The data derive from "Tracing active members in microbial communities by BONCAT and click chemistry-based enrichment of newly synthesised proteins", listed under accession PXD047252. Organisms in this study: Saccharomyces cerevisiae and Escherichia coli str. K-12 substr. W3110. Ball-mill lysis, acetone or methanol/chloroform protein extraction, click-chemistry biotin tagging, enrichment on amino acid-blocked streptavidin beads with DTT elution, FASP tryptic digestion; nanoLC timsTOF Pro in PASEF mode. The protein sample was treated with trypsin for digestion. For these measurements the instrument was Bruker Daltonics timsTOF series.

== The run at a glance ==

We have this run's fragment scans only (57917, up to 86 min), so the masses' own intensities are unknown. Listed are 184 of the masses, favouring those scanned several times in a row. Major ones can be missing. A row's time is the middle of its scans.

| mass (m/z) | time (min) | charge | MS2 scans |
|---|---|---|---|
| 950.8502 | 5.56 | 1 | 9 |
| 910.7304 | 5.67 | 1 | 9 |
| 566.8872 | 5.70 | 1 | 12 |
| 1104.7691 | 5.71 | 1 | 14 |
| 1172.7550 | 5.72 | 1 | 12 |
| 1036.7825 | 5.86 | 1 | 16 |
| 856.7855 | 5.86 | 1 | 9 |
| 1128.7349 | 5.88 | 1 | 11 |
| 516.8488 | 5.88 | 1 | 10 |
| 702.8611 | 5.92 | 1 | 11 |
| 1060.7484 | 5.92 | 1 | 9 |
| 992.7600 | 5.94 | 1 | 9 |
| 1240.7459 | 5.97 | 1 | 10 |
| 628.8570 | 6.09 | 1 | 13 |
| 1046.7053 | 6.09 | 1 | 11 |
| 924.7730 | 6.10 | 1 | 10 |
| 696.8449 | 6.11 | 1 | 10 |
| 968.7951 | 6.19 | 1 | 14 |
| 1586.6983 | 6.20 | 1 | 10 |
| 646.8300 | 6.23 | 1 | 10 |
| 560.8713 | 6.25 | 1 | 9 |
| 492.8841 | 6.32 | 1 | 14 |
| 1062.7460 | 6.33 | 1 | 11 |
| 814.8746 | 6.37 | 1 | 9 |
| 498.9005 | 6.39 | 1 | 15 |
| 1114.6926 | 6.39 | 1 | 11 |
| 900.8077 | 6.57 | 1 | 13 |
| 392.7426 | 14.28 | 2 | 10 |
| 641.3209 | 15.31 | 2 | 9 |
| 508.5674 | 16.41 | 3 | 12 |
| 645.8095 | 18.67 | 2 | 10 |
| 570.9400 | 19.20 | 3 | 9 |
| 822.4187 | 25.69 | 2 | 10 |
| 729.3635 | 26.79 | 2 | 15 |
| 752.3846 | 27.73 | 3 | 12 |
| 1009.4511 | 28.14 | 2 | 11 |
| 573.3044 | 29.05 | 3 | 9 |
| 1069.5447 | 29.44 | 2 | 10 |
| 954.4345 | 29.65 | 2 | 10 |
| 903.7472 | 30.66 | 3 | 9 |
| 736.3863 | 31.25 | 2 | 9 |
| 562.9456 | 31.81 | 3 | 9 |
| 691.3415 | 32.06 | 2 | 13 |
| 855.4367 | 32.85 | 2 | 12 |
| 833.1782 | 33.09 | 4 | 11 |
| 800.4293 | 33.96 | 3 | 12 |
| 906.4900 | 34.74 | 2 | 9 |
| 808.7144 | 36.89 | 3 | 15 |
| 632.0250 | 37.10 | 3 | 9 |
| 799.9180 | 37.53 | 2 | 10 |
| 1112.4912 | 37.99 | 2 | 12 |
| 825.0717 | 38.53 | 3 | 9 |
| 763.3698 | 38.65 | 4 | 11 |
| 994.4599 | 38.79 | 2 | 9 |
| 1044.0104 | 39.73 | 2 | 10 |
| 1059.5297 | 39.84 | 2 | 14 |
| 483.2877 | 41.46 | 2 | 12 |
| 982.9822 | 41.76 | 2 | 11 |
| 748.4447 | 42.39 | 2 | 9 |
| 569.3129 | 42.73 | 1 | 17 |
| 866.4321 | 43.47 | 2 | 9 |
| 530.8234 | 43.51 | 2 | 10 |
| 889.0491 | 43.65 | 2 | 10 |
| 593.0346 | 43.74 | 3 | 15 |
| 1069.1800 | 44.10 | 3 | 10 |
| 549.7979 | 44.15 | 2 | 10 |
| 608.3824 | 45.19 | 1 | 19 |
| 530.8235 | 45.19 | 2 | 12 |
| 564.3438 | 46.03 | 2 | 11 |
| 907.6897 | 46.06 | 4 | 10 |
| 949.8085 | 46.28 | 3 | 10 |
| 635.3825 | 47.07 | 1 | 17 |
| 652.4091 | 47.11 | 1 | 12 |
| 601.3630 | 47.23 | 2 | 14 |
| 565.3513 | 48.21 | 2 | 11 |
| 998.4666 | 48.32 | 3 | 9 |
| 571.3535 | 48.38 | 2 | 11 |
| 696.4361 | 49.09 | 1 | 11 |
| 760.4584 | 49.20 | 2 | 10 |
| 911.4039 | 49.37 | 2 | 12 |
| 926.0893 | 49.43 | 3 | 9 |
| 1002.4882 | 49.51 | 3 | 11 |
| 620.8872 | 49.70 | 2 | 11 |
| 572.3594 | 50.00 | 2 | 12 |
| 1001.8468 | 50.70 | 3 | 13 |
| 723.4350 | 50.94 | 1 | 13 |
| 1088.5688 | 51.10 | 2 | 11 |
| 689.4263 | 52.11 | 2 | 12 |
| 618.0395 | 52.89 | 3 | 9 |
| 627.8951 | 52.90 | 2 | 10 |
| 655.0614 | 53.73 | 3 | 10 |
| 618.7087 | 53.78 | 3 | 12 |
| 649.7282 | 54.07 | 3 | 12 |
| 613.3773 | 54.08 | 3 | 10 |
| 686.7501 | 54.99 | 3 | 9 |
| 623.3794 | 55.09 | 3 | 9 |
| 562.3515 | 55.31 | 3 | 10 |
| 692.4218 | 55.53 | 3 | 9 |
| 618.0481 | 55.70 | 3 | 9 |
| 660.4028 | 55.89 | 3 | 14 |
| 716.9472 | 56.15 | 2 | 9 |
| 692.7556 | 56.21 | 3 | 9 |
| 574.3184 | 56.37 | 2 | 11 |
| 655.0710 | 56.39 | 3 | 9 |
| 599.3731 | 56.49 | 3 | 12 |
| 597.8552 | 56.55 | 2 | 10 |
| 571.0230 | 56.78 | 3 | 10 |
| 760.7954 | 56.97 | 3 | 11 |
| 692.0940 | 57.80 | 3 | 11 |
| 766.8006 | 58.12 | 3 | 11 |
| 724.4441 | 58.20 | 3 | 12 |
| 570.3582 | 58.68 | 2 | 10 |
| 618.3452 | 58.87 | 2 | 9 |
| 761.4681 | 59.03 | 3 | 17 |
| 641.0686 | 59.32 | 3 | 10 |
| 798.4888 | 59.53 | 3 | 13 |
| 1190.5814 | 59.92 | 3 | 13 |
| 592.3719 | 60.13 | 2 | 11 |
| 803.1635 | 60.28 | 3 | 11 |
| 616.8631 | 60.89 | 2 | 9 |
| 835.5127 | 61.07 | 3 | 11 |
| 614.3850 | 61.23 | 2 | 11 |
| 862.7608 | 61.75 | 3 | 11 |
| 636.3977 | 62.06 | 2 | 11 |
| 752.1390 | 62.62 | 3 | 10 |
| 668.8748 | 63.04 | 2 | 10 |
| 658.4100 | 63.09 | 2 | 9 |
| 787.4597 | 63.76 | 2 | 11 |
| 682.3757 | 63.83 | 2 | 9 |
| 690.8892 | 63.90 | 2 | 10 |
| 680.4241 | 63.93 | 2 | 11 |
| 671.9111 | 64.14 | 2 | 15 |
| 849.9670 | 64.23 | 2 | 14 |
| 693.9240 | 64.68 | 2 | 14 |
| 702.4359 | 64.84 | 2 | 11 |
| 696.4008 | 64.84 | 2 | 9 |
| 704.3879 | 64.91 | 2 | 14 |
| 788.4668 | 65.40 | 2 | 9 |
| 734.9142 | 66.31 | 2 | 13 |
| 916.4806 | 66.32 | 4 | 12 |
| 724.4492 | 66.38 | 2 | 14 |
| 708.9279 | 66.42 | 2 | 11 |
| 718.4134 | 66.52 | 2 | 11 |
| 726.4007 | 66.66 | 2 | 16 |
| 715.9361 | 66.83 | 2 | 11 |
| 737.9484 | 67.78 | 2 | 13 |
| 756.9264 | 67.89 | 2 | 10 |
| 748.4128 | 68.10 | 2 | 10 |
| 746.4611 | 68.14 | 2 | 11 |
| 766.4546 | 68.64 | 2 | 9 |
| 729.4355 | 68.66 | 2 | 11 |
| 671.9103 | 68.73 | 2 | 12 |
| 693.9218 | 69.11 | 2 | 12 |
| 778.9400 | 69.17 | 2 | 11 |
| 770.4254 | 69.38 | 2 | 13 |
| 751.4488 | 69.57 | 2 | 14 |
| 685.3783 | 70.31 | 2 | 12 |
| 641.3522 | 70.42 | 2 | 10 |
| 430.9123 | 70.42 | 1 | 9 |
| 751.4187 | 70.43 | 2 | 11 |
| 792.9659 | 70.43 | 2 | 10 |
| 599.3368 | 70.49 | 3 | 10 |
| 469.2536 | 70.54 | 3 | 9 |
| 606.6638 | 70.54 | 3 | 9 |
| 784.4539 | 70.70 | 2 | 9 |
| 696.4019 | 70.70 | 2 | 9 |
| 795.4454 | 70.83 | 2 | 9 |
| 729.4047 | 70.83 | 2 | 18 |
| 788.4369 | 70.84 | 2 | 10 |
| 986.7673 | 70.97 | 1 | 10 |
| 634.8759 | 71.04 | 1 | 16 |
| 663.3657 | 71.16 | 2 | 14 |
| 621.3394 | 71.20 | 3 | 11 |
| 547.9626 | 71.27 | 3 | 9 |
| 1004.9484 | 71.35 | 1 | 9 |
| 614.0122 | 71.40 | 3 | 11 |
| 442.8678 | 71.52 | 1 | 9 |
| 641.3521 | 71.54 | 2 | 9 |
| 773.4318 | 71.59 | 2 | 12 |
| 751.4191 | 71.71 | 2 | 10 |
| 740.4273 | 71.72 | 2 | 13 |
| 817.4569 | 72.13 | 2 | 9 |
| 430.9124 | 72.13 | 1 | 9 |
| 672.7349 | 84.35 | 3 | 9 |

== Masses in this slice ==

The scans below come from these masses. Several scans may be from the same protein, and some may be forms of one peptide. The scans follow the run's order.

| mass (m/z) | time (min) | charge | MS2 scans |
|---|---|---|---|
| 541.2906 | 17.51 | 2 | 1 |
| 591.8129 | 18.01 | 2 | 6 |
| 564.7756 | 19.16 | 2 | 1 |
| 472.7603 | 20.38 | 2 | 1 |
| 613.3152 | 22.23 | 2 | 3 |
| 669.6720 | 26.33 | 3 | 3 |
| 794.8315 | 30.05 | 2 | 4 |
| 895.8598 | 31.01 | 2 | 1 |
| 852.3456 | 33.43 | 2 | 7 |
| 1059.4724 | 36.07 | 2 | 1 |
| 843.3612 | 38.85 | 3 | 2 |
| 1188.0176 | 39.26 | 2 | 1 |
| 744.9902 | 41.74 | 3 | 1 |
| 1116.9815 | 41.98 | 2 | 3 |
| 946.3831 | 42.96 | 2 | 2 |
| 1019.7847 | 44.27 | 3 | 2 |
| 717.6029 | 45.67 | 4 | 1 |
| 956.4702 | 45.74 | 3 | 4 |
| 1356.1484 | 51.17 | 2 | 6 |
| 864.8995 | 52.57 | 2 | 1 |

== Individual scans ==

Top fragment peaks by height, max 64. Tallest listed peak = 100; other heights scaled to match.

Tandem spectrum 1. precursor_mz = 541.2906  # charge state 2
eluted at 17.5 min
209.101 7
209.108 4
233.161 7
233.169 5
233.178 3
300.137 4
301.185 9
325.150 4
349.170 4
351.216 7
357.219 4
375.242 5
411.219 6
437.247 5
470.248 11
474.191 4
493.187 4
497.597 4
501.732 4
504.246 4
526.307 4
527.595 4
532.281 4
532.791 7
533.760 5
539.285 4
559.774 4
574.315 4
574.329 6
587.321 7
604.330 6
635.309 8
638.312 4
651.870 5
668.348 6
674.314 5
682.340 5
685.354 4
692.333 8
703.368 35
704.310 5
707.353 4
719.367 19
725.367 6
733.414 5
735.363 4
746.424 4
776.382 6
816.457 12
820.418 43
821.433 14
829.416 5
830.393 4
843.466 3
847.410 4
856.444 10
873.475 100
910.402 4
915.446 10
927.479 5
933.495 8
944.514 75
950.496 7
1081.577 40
Peaks accounted for: 375.24: y3, 574.33: y5, 703.37: y6, 816.46: y7, 873.48: y8, 437.25: y8(2+), 944.51: y9, 209.10: b2, 707.35: b7, 820.42: b8, 357.22: y3-H2O, 685.35: y6-H2O, 856.44: y8-NH3, 927.48: y9-NH3, 532.28: precursor-H2O(2+), 1081.58: precursor
Ranked matches:
1. HAGIEQAISR - 99%
From: Isocitrate lyase (aceA, P0A9G6)

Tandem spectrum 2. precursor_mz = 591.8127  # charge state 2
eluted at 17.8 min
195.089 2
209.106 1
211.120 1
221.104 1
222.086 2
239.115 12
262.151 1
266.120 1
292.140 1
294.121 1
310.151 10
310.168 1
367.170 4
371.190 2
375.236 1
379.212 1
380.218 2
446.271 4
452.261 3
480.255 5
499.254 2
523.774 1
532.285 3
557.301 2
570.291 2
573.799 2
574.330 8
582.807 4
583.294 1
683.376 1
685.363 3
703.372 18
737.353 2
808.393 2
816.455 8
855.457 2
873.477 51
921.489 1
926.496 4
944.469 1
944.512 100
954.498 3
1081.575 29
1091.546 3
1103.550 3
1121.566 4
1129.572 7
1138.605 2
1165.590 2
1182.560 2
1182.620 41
Compared with scan 1, the neutral mass is about 101.04 Da heavier. Recurring here: that scan's y3, y5, y6, y7, y8 and y9. Shifted by that mass: scan 1's b2 to 310.15 (b3 here), b7 to 808.39 (b8 here).
Peaks accounted for: 262.15: y2, 375.24: y3, 446.27: y4, 574.33: y5, 703.37: y6, 816.46: y7, 873.48: y8, 944.51: y9, 1081.58: y10, 239.12: b2, 310.15: b3, 367.17: b4, 480.26: b5, 737.35: b7, 808.39: b8, 557.30: y5-NH3, 685.36: y6-H2O, 855.46: y8-H2O, 926.50: y9-H2O, 532.29: y10-H2O(2+), 221.10: b2-H2O, 292.14: b3-H2O, 211.12: a2, 452.26: a5, 582.81: precursor-H2O(2+), 583.29: precursor-NH3(2+), 1182.62: precursor, 371.19: int IEQ
Ranked matches:
1. THAGIEQAISR - 99%
From: Isocitrate lyase (aceA, P0A9G6)

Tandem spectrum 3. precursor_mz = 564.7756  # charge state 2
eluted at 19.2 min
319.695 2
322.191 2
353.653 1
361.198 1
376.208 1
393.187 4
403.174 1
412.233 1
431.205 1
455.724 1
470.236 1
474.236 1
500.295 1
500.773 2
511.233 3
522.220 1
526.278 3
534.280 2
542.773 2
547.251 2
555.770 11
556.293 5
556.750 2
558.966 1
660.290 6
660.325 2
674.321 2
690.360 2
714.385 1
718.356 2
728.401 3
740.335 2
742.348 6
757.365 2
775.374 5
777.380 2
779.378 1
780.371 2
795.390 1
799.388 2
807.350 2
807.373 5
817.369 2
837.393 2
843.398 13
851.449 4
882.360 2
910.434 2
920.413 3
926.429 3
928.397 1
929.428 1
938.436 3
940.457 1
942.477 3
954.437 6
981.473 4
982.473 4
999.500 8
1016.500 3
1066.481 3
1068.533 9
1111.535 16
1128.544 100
Peaks accounted for: 322.19: y2, 526.28: y4, 742.35: y6, 843.40: y7, 999.50: y8, 474.24: b4, 660.29: b6, 807.37: b7, 954.44: b8, 981.47: y8-H2O, 982.47: y8-NH3, 555.77: precursor-H2O(2+), 1128.54: precursor
Ranked matches:
1. ERTSEGFFR - 99%
From: Isocitrate lyase (aceA, P0A9G6)

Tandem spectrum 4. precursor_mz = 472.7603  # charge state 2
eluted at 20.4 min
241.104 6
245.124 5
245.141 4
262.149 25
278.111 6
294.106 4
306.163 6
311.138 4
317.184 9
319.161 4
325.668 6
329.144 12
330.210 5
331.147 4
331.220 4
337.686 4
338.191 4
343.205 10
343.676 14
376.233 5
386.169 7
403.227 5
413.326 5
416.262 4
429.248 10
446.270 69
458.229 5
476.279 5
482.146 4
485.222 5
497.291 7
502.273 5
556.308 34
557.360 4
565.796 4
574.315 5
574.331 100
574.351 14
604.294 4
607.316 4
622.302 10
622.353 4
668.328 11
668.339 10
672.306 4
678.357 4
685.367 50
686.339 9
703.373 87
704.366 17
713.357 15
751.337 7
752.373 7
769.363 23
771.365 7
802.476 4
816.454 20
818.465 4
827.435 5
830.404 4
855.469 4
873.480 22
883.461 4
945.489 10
Against scan 1, this peptide measures about 137.06 Da lighter. Shared peaks include that scan's y5, y6, y7 and y8.
Peaks accounted for: 262.15: y2, 446.27: y4, 574.33: y5, 703.37: y6, 816.45: y7, 873.48: y8, 245.12: y2-NH3, 429.25: y4-NH3, 685.37: y6-H2O, 686.34: y6-NH3, 343.68: y6-NH3(2+), 855.47: y8-H2O, 329.14: int EQA
Ranked matches:
1. AGIEQAISR - 99%
From: Isocitrate lyase (aceA, P0A9G6)

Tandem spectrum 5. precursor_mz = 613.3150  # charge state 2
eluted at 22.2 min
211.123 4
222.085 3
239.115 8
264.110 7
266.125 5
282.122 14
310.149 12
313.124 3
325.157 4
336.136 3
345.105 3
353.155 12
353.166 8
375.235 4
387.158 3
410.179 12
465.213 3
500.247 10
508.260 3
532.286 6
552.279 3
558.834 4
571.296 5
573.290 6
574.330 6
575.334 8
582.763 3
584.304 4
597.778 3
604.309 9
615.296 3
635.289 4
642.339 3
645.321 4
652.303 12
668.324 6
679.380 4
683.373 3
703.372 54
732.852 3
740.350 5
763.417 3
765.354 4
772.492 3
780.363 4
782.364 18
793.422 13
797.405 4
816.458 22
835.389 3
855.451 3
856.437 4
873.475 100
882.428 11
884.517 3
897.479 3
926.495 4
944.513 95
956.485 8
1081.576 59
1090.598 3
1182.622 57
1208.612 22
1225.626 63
Against scan 2, the neutral mass is about 43.00 Da heavier. Recurring here: that scan's y3, y5, y6, y7, y8, y9 and y10. Moved by the same mass: scan 2's b2 to 282.12, b3 to 353.16, b4 to 410.18, b7 to 780.36.
Peaks accounted for: 375.24: y3, 574.33: y5, 703.37: y6, 816.46: y7, 873.48: y8, 944.51: y9, 1081.58: y10, 282.12: b2, 353.16: b3, 410.18: b4, 652.30: b6, 780.36: b7, 926.50: y9-H2O, 532.29: y10-H2O(2+), 264.11: b2-H2O, 325.16: a3, 604.31: precursor-H2O(2+), 1225.63: precursor, 266.13: int HAG
Ranked matches:
1. (carb)-THAGIEQAISR - 85%
From: Isocitrate lyase (aceA, P0A9G6)

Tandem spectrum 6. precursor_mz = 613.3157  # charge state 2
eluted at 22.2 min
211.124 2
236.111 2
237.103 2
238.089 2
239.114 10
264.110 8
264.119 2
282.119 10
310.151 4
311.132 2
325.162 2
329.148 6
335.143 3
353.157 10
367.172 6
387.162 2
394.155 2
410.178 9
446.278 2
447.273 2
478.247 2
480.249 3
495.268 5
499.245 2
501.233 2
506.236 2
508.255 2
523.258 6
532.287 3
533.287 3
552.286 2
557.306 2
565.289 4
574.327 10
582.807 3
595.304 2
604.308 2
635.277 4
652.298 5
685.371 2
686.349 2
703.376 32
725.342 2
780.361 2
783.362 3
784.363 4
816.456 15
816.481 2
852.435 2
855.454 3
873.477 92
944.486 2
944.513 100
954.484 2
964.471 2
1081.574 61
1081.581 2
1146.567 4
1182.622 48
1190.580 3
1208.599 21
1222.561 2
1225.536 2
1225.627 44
The same precursor as scan 5 and at about the same time. The peaks in common include scan 5's b6, b7, y5, y6, y7, y8, y9 and y10.
Peaks accounted for: 446.28: y4, 574.33: y5, 703.38: y6, 816.46: y7, 873.48: y8, 944.51: y9, 1081.57: y10, 282.12: b2, 353.16: b3, 410.18: b4, 523.26: b5, 652.30: b6, 780.36: b7, 964.47: b9, 557.31: y5-NH3, 685.37: y6-H2O, 686.35: y6-NH3, 855.45: y8-H2O, 532.29: y10-H2O(2+), 264.11: b2-H2O, 335.14: b3-H2O, 325.16: a3, 495.27: a5, 604.31: precursor-H2O(2+), 1225.63: precursor, 311.13: int EQA-H2O, 329.15: int EQA
Ranked matches:
1. (carb)-THAGIEQAISR - 85%
From: Isocitrate lyase (aceA, P0A9G6)

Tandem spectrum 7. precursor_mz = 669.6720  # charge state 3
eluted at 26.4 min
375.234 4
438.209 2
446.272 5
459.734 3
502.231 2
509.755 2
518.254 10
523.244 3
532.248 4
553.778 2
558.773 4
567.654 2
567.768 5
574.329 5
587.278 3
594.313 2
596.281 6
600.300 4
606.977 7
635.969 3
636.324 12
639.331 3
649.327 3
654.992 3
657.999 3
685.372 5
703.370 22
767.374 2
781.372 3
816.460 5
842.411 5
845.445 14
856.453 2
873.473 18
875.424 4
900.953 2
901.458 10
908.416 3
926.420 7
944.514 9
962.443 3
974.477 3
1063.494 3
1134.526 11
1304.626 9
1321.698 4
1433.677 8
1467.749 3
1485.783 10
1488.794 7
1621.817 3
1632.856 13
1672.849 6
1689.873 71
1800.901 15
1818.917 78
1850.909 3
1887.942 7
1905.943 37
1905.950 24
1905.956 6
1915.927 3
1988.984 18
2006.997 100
Relative to scan 2, this peptide measures about 824.38 Da heavier. Shared peaks include that scan's y3, y4, y5, y6, y7, y8 and y9. Shifted by that mass: that scan's b2 to 1063.49 (b9 here), b3 to 1134.53 (b10 here), b5 to 1304.63 (b12 here), y10 to 1905.96 (y17 here).
Peaks accounted for: 375.23: y3, 446.27: y4, 574.33: y5, 703.37: y6, 816.46: y7, 873.47: y8, 944.51: y9, 1485.78: y13, 1632.86: y14, 1689.87: y15, 845.45: y15(2+), 1818.92: y16, 606.98: y16(3+), 1905.96: y17, 926.42: b8, 1063.49: b9, 532.25: b9(2+), 1134.53: b10, 567.77: b10(2+), 596.28: b11(2+), 1304.63: b12, 1433.68: b13, 781.37: b14(2+), 685.37: y6-H2O, 856.45: y8-NH3, 1321.70: y12-NH3, 1672.85: y15-NH3, 1800.90: y16-H2O, 900.95: y16-H2O(2+), 901.46: y16-NH3(2+), 1887.94: y17-H2O, 908.42: b8-H2O, 523.24: b9-H2O(2+), 587.28: b11-H2O(2+), 2007.00: precursor
Ranked matches:
1. TSEGFFRTHAGIEQAISR - 99%
From: Isocitrate lyase (aceA, P0A9G6)

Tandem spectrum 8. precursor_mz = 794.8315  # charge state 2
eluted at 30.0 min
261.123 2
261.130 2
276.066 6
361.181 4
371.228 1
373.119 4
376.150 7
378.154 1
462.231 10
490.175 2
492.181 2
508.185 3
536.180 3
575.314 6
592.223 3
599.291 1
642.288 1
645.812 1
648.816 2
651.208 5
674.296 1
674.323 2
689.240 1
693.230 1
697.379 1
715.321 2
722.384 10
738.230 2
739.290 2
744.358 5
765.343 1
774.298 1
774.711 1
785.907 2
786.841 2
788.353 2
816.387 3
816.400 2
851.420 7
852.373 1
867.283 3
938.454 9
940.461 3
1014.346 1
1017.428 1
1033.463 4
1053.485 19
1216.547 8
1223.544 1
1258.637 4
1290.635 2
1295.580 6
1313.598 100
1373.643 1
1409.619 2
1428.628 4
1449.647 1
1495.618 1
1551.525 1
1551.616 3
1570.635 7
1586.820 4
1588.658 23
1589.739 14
Peaks accounted for: 361.18: y3, 462.23: y4, 575.31: y5, 722.38: y6, 851.42: y7, 938.45: y8, 1053.49: y9, 1216.55: y10, 1313.60: y11, 1428.63: y12, 276.07: b2, 373.12: b3, 536.18: b4, 651.21: b5, 738.23: b6, 867.28: b7, 1014.35: b8, 1295.58: y11-H2O, 508.19: a4, 1588.66: precursor, 261.12: int PY, 376.15: int DPY, 592.22: int PYDSE, 739.29: int PYDSEF
Ranked matches:
1. C(cam)DPYDSEFITGER - 99%
From: Isocitrate lyase (aceA, P0A9G6)

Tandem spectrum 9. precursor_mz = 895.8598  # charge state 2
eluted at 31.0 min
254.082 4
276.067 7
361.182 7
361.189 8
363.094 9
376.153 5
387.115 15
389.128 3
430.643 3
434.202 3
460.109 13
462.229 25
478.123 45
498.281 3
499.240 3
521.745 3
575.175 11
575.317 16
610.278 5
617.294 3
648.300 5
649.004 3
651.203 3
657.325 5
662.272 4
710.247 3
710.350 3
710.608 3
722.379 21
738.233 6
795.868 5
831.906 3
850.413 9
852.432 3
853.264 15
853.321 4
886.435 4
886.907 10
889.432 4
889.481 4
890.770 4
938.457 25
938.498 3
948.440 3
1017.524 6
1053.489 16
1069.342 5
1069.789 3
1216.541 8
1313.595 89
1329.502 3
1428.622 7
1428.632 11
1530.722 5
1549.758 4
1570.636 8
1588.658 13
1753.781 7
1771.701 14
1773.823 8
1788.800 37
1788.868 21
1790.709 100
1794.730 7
Against scan 8, this peptide measures about 202.06 Da heavier. Shared peaks include scan 8's y4, y5, y6, y8, y9, y10, y11 and y12. Shifted by that mass: that scan's b2 to 478.12 (b4 here), b3 to 575.18 (b5 here), b4 to 738.23 (b6 here), b5 to 853.26 (b7 here), b7 to 1069.34 (b9 here).
Peaks accounted for: 361.18: y3, 462.23: y4, 575.32: y5, 722.38: y6, 938.46: y8, 1053.49: y9, 1216.54: y10, 1313.60: y11, 1428.63: y12, 1588.66: y13, 363.09: b3, 478.12: b4, 575.18: b5, 738.23: b6, 853.26: b7, 1069.34: b9, 1329.50: b11, 648.30: y11-H2O(2+), 1570.64: y13-H2O, 460.11: b4-H2O, 710.25: a6, 1790.71: precursor
Ranked matches:
1. SDC(cam)DPYDSEFITGER - 99%
From: Isocitrate lyase (aceA, P0A9G6)

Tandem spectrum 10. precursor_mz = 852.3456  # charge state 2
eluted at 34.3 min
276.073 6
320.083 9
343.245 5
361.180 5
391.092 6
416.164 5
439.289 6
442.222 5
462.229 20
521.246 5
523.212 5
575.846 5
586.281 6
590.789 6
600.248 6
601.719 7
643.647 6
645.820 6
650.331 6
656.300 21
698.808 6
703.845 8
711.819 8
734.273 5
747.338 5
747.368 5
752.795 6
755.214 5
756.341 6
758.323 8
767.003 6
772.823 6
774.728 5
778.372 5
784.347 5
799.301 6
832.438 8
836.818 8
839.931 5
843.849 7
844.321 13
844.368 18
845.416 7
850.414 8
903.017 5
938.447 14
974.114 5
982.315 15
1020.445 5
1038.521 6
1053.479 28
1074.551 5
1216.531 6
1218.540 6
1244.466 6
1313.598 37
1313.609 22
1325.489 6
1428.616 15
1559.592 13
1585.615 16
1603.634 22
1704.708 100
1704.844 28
Against scan 9, this peptide measures about 87.03 Da lighter. The peaks in common include scan 9's y3, y4, y8, y9, y10, y11 and y12. Shifted by that mass: scan 9's b4 to 391.09 (b3 here), b9 to 982.32 (b8 here).
Peaks accounted for: 361.18: y3, 462.23: y4, 938.45: y8, 1053.48: y9, 1216.53: y10, 1313.60: y11, 1428.62: y12, 391.09: b3, 982.32: b8, 1325.49: b11-H2O
Ranked matches:
1. DC(cam)DPYDSEFITGER - 99%
From: Isocitrate lyase (aceA, P0A9G6)

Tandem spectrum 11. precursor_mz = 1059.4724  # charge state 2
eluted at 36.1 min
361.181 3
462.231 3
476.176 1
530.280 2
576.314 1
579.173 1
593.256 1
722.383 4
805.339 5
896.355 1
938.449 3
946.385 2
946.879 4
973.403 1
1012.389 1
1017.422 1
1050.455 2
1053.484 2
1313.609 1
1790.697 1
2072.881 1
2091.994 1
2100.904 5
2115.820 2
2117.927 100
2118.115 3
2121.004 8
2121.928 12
Compared with scan 9, the neutral mass is about 327.23 Da heavier. Recurring here: scan 9's y3, y4, y6, y8, y9 and y11. Shifted by that mass: that scan's b4 to 805.34 (b7 here).
Peaks accounted for: 361.18: y3, 462.23: y4, 722.38: y6, 938.45: y8, 1053.48: y9, 1313.61: y11, 1790.70: y15, 946.39: y16(2+), 530.28: b5, 805.34: b7, 1050.46: precursor-H2O(2+), 2117.93: precursor, 946.88: y16(2+) isotope
Ranked matches:
1. LITSDC(cam)DPYDSEFITGER - 99%
From: Isocitrate lyase (aceA, P0A9G6)

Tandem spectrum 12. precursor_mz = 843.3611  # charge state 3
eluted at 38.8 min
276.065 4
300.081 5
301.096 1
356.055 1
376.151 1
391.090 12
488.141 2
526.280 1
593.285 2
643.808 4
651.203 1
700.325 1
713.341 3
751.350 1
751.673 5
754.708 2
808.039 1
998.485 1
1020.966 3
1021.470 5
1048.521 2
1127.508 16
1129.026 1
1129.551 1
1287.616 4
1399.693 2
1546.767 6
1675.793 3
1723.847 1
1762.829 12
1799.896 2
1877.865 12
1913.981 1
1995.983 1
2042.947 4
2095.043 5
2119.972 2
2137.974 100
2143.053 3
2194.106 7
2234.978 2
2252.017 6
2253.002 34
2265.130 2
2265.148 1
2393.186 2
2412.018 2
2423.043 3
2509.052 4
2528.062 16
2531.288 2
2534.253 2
Against scan 10, this peptide measures about 824.38 Da heavier. Recurring here: scan 10's b3. Shifted by that mass: scan 10's y8 to 1762.83 (y15 here), y9 to 1877.87 (y16 here), y11 to 2137.97 (y18 here), y12 to 2253.00 (y19 here).
Peaks accounted for: 526.28: y4, 593.29: y10(2+), 643.81: y11(2+), 1399.69: y12, 1546.77: y13, 1675.79: y14, 1762.83: y15, 1877.87: y16, 1020.97: y17(2+), 2137.97: y18, 2253.00: y19, 751.67: y19(3+), 276.07: b2, 391.09: b3, 488.14: b4, 651.20: b5, 2119.97: y18-H2O, 2234.98: y19-H2O, 2528.06: precursor, 376.15: int DPY, 1021.47: y17(2+) isotope
Ranked matches:
1. DC(cam)DPYDSEFITGERTSEGFFR - 99%
From: Isocitrate lyase (aceA, P0A9G6)

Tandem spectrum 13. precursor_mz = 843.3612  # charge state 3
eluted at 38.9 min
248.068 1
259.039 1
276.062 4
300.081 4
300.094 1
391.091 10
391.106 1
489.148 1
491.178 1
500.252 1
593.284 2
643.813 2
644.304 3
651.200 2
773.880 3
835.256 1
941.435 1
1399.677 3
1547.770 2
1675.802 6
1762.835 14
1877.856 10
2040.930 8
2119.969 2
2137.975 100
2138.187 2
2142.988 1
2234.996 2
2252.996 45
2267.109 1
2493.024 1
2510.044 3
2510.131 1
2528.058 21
Same precursor as scan 12 and at about the same time. The peaks in common include that scan's y10(2+), y11(2+), y12, y14, y15, y16, y18 and y19.
Peaks accounted for: 500.25: y8(2+), 593.28: y10(2+), 643.81: y11(2+), 1399.68: y12, 773.88: y13(2+), 1675.80: y14, 1762.84: y15, 1877.86: y16, 2040.93: y17, 2137.98: y18, 2253.00: y19, 276.06: b2, 391.09: b3, 651.20: b5, 2119.97: y18-H2O, 2235.00: y19-H2O, 835.26: b7-H2O, 248.07: a2, 2528.06: precursor, 491.18: int DPYD
Ranked matches:
1. DC(cam)DPYDSEFITGERTSEGFFR - 99%
From: Isocitrate lyase (aceA, P0A9G6)

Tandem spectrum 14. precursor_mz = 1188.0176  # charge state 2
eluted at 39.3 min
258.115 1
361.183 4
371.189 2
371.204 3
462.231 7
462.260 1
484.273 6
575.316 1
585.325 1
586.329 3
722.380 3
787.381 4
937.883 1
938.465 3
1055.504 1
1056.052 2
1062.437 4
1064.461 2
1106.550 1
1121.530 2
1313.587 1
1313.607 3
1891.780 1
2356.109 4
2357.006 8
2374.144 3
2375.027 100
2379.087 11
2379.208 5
Relative to scan 11, the neutral mass is about 257.09 Da heavier. Shared peaks include that scan's y3, y4, y6, y8 and y11. Shifted by that mass: that scan's b5 to 787.38 (b8 here), b7 to 1062.44 (b10 here).
Peaks accounted for: 361.18: y3, 462.23: y4, 575.32: y5, 722.38: y6, 938.47: y8, 1313.61: y11, 1891.78: y16, 371.19: b4, 484.27: b5, 585.33: b6, 787.38: b8, 1062.44: b10, 937.88: y16-NH3(2+), 2375.03: precursor
Ranked matches:
1. AADLITSDC(cam)DPYDSEFITGER - 99%
From: Isocitrate lyase (aceA, P0A9G6)

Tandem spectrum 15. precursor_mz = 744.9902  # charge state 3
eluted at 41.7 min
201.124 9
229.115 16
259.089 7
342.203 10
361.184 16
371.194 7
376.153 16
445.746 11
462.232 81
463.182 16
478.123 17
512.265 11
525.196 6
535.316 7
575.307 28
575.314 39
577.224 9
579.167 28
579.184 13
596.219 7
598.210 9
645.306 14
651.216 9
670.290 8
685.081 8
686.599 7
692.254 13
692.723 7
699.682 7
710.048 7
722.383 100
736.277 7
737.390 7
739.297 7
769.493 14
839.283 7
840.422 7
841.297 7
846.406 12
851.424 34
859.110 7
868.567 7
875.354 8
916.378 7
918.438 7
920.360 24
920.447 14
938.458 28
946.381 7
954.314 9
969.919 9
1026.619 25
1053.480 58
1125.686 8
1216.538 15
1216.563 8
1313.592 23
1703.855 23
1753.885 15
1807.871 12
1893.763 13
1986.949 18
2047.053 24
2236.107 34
Relative to scan 11, the neutral mass is about 115.02 Da heavier. Recurring here: that scan's y3, y4, y6, y8, y9, y11 and y16(2+). Moved by the same mass: that scan's b5 to 645.31 (b6 here), b7 to 920.36 (b8 here).
Peaks accounted for: 361.18: y3, 462.23: y4, 575.31: y5, 722.38: y6, 851.42: y7, 938.46: y8, 1053.48: y9, 1216.54: y10, 1313.59: y11, 946.38: y16(2+), 229.12: b2, 342.20: b3, 645.31: b6, 920.36: b8, 920.45: y8-H2O, 512.27: b5-H2O, 201.12: a2, 463.18: int PYDS, 478.12: int SDC(cam)D
Ranked matches:
1. DLITSDC(cam)DPYDSEFITGER - 99%
From: Isocitrate lyase (aceA, P0A9G6)

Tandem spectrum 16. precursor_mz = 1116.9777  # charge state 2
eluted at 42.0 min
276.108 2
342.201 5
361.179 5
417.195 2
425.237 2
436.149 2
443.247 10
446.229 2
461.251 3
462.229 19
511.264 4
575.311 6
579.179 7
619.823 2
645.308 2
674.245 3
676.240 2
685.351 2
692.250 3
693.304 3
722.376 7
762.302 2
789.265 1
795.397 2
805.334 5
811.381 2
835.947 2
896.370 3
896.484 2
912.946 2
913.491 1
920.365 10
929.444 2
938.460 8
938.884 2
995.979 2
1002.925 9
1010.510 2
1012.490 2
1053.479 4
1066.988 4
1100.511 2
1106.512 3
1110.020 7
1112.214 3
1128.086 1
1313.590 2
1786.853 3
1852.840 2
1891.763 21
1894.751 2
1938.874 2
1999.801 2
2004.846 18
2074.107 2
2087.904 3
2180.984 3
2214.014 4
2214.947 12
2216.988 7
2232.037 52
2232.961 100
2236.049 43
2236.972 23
The same neutral mass as scan 15, in a different charge state and at about the same time. The peaks in common include scan 15's b8, y3, y4, y5, y6, y8, y9 and y11.
Peaks accounted for: 361.18: y3, 462.23: y4, 575.31: y5, 722.38: y6, 938.46: y8, 1053.48: y9, 1313.59: y11, 1891.76: y16, 2004.85: y17, 1002.93: y17(2+), 342.20: b3, 443.25: b4, 645.31: b6, 805.33: b7, 920.37: b8, 425.24: b4-H2O, 2232.96: precursor, 417.20: int ITSD
Ranked matches:
1. DLITSDC(cam)DPYDSEFITGER - 99%
From: Isocitrate lyase (aceA, P0A9G6)

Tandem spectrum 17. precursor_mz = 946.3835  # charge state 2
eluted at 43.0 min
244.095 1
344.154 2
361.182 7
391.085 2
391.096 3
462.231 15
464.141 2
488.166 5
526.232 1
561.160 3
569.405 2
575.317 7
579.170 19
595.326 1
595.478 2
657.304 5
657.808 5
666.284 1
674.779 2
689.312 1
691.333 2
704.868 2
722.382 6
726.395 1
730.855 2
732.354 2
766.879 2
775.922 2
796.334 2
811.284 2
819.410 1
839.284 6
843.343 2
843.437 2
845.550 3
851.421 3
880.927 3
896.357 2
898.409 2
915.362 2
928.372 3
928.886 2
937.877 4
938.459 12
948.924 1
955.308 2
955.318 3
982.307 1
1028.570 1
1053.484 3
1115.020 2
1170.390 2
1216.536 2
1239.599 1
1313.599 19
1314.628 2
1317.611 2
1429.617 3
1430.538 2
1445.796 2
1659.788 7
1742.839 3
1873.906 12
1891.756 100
Relative to scan 9, this peptide measures about 101.05 Da heavier. Shared peaks include that scan's y3, y4, y5, y6, y8, y9, y10 and y11. Shifted by that mass: that scan's b3 to 464.14 (b4 here), b4 to 579.17 (b5 here), b6 to 839.28 (b7 here), b9 to 1170.39 (b10 here), b11 to 1430.54 (b12 here).
Peaks accounted for: 361.18: y3, 462.23: y4, 575.32: y5, 722.38: y6, 851.42: y7, 938.46: y8, 1053.48: y9, 1216.54: y10, 1313.60: y11, 657.30: y11(2+), 464.14: b4, 579.17: b5, 839.28: b7, 1170.39: b10, 1430.54: b12, 344.15: y3-NH3, 843.34: y14-H2O(2+), 561.16: b5-H2O, 937.88: precursor-NH3(2+), 1891.76: precursor, 657.81: y11(2+) isotope
Ranked matches:
1. TSDC(cam)DPYDSEFITGER - 99%
From: Isocitrate lyase (aceA, P0A9G6)

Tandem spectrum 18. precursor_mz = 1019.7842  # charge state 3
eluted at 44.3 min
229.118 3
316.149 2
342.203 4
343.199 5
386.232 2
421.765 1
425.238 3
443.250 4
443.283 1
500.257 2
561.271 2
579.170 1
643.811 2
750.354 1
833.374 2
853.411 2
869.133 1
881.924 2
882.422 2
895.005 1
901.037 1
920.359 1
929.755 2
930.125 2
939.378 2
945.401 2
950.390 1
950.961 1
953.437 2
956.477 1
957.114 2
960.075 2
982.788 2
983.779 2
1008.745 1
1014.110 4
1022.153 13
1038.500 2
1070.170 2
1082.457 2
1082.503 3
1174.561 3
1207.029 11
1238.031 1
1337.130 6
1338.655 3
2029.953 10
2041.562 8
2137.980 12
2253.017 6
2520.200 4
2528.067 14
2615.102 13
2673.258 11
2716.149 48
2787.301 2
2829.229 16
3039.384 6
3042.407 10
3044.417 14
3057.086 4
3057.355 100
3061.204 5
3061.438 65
Compared with scan 13, this peptide measures about 529.27 Da heavier. The peaks in common include scan 13's y8(2+), y11(2+), y18 and y19. Moved by the same mass: that scan's b3 to 920.36 (b8 here).
Peaks accounted for: 500.26: y8(2+), 643.81: y11(2+), 881.92: y15(2+), 2137.98: y18, 2253.02: y19, 1207.03: y20(2+), 2528.07: y21, 2615.10: y22, 2716.15: y23, 2829.23: y24, 229.12: b2, 342.20: b3, 443.25: b4, 920.36: b8, 425.24: b4-H2O, 1014.11: precursor-NH3(3+), 3057.36: precursor, 882.42: y15(2+) isotope
Ranked matches:
1. DLITSDC(cam)DPYDSEFITGERTSEGFFR - 90%
From: Isocitrate lyase (aceA, P0A9G6)

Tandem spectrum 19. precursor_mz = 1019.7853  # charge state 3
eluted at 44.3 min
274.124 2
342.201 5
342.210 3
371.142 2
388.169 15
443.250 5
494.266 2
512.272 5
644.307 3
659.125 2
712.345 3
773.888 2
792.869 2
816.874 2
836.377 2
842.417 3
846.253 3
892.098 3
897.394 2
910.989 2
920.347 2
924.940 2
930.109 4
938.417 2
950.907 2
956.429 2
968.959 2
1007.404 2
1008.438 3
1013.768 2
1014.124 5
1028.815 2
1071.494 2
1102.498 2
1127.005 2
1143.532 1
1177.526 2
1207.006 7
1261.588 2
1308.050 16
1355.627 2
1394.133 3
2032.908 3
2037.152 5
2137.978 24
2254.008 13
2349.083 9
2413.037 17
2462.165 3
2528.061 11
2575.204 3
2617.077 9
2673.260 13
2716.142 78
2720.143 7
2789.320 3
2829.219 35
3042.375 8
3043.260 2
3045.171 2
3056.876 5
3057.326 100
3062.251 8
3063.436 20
Same precursor as scan 18 and at about the same time. Recurring here: that scan's b3, b4, y18, y21, y23 and y24.
Peaks accounted for: 773.89: y13(2+), 2137.98: y18, 1127.01: y19(2+), 2413.04: y20, 2528.06: y21, 1308.05: y22(2+), 2716.14: y23, 2829.22: y24, 342.20: b3, 443.25: b4, 512.27: b5-H2O, 3057.33: precursor
Ranked matches:
1. DLITSDC(cam)DPYDSEFITGERTSEGFFR - 90%
From: Isocitrate lyase (aceA, P0A9G6)

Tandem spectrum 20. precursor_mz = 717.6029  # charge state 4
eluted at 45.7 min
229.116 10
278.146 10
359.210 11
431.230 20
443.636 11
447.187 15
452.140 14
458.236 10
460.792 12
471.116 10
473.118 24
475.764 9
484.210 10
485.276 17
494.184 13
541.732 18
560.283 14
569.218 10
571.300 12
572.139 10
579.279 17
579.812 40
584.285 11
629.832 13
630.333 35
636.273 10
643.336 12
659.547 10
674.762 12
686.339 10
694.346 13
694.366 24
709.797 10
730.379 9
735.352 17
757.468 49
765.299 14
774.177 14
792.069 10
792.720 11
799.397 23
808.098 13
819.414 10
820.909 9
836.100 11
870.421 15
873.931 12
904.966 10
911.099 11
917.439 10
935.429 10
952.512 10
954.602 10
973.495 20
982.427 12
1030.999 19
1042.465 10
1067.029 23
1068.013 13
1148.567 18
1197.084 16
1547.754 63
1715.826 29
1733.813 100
Peaks accounted for: 757.47: y6, 485.28: y8(2+), 629.83: y11(2+), 694.37: y12(2+), 1547.75: y13, 1733.81: y14, 973.50: y16(2+), 1031.00: y17(2+), 952.51: y8-NH3, 1715.83: y14-H2O, 458.24: b5-H2O, 447.19: int PYAD
Ranked matches:
1. GLAYAPYADLVWC(cam)ETSTPDLELARR - 90%
From: Isocitrate lyase (aceA, P0A9G6)

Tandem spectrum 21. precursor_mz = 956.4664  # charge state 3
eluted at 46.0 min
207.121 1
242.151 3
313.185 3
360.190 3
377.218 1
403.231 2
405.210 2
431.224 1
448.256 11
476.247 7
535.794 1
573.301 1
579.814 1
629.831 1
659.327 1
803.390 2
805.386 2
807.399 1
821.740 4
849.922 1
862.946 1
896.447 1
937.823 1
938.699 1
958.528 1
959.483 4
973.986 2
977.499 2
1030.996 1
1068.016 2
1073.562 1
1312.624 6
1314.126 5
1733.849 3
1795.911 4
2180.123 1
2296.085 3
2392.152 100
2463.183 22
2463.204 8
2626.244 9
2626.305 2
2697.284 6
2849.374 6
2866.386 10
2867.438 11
Peaks accounted for: 535.79: y9(2+), 629.83: y11(2+), 1031.00: y17(2+), 2392.15: y20, 2463.20: y21, 2626.24: y22, 2697.28: y23, 242.15: b3, 405.21: b4, 476.25: b5, 573.30: b6, 807.40: b8, 377.22: a4, 448.26: a5
Ranked matches:
1. GLAYAPYADLVWC(cam)ETSTPDLELARR - 90%
From: Isocitrate lyase (aceA, P0A9G6)

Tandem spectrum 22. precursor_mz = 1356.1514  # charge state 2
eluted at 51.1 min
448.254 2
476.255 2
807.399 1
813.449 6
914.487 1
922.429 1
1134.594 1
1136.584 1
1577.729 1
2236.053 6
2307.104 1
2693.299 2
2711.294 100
Against scan 21, the neutral mass is about 156.09 Da lighter. Recurring here: that scan's b5 and b8. Shifted by that mass: that scan's y20 to 2236.05 (y19 here), y21 to 2307.10 (y20 here).
Peaks accounted for: 813.45: y7, 914.49: y8, 1577.73: y13, 2236.05: y19, 2307.10: y20, 476.26: b5, 807.40: b8, 922.43: b9, 1134.59: b11, 448.25: a5, 2711.29: precursor
Ranked matches:
1. GLAYAPYADLVWC(cam)ETSTPDLELAR - 90%
From: Isocitrate lyase (aceA, P0A9G6)

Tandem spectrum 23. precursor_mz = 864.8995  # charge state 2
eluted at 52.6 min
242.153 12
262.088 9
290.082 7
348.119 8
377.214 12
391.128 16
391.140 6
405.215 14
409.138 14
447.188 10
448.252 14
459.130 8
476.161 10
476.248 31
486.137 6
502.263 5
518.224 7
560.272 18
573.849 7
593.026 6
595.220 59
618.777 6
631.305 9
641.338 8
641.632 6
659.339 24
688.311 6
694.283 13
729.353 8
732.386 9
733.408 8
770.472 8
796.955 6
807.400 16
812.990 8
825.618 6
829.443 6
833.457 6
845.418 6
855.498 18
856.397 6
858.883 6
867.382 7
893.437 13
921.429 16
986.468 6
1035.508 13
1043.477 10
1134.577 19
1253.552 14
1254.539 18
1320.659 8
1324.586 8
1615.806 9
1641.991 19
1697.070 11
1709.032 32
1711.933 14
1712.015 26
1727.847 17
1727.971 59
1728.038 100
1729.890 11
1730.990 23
Relative to scan 22, this peptide measures about 982.50 Da lighter. Shared peaks include scan 22's b5, b8 and b11. Moved by the same mass: scan 22's y13 to 595.22 (y4 here), y19 to 1253.55 (y10 here), y20 to 1324.59 (y11 here).
Peaks accounted for: 409.14: y3, 595.22: y4, 694.28: y5, 1253.55: y10, 1324.59: y11, 242.15: b3, 405.22: b4, 476.25: b5, 807.40: b8, 1035.51: b10, 1134.58: b11, 1320.66: b12, 391.13: y3-H2O, 377.21: a4, 448.25: a5, 856.40: precursor-NH3(2+), 447.19: int PYAD, 476.16: int WC(cam)E, 560.27: int PYADL, 659.34: int PYADLV
Ranked matches:
1. GLAYAPYADLVWC(cam)ET - 99%
From: Isocitrate lyase (aceA, P0A9G6)

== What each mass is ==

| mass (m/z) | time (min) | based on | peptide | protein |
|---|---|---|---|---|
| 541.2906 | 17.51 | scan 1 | HAGIEQAISR | aceA |
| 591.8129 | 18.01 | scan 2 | THAGIEQAISR | aceA |
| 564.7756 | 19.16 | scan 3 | ERTSEGFFR | aceA |
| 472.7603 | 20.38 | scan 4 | AGIEQAISR | aceA |
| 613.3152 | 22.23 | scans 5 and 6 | (carb)-THAGIEQAISR | aceA |
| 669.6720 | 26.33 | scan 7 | TSEGFFRTHAGIEQAISR | aceA |
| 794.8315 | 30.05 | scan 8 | C(cam)DPYDSEFITGER | aceA |
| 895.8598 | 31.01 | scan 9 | SDC(cam)DPYDSEFITGER | aceA |
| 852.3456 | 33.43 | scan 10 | DC(cam)DPYDSEFITGER | aceA |
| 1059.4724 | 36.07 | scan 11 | LITSDC(cam)DPYDSEFITGER | aceA |
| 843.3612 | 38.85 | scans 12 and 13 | DC(cam)DPYDSEFITGERTSEGFFR | aceA |
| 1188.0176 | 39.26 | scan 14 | AADLITSDC(cam)DPYDSEFITGER | aceA |
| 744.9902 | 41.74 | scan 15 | DLITSDC(cam)DPYDSEFITGER | aceA |
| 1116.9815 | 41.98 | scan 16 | DLITSDC(cam)DPYDSEFITGER | aceA |
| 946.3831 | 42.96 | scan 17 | TSDC(cam)DPYDSEFITGER | aceA |
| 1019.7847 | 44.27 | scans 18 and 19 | DLITSDC(cam)DPYDSEFITGERTSEGFFR | aceA |
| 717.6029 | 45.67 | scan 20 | GLAYAPYADLVWC(cam)ETSTPDLELARR | aceA |
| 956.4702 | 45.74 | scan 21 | GLAYAPYADLVWC(cam)ETSTPDLELARR | aceA |
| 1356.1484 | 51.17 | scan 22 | GLAYAPYADLVWC(cam)ETSTPDLELAR | aceA |
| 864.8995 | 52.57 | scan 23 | GLAYAPYADLVWC(cam)ET | aceA |

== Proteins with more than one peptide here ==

- Scans 1, 2, 3, 4, 5, 6, 7, 8, 9, 10, 11, 12, 13, 14, 15, 16, 17, 18, 19, 20, 21, 22 and 23: 17 peptides of Isocitrate lyase (aceA, P0A9G6). These scans cover residues 237-300 of its 434 residues.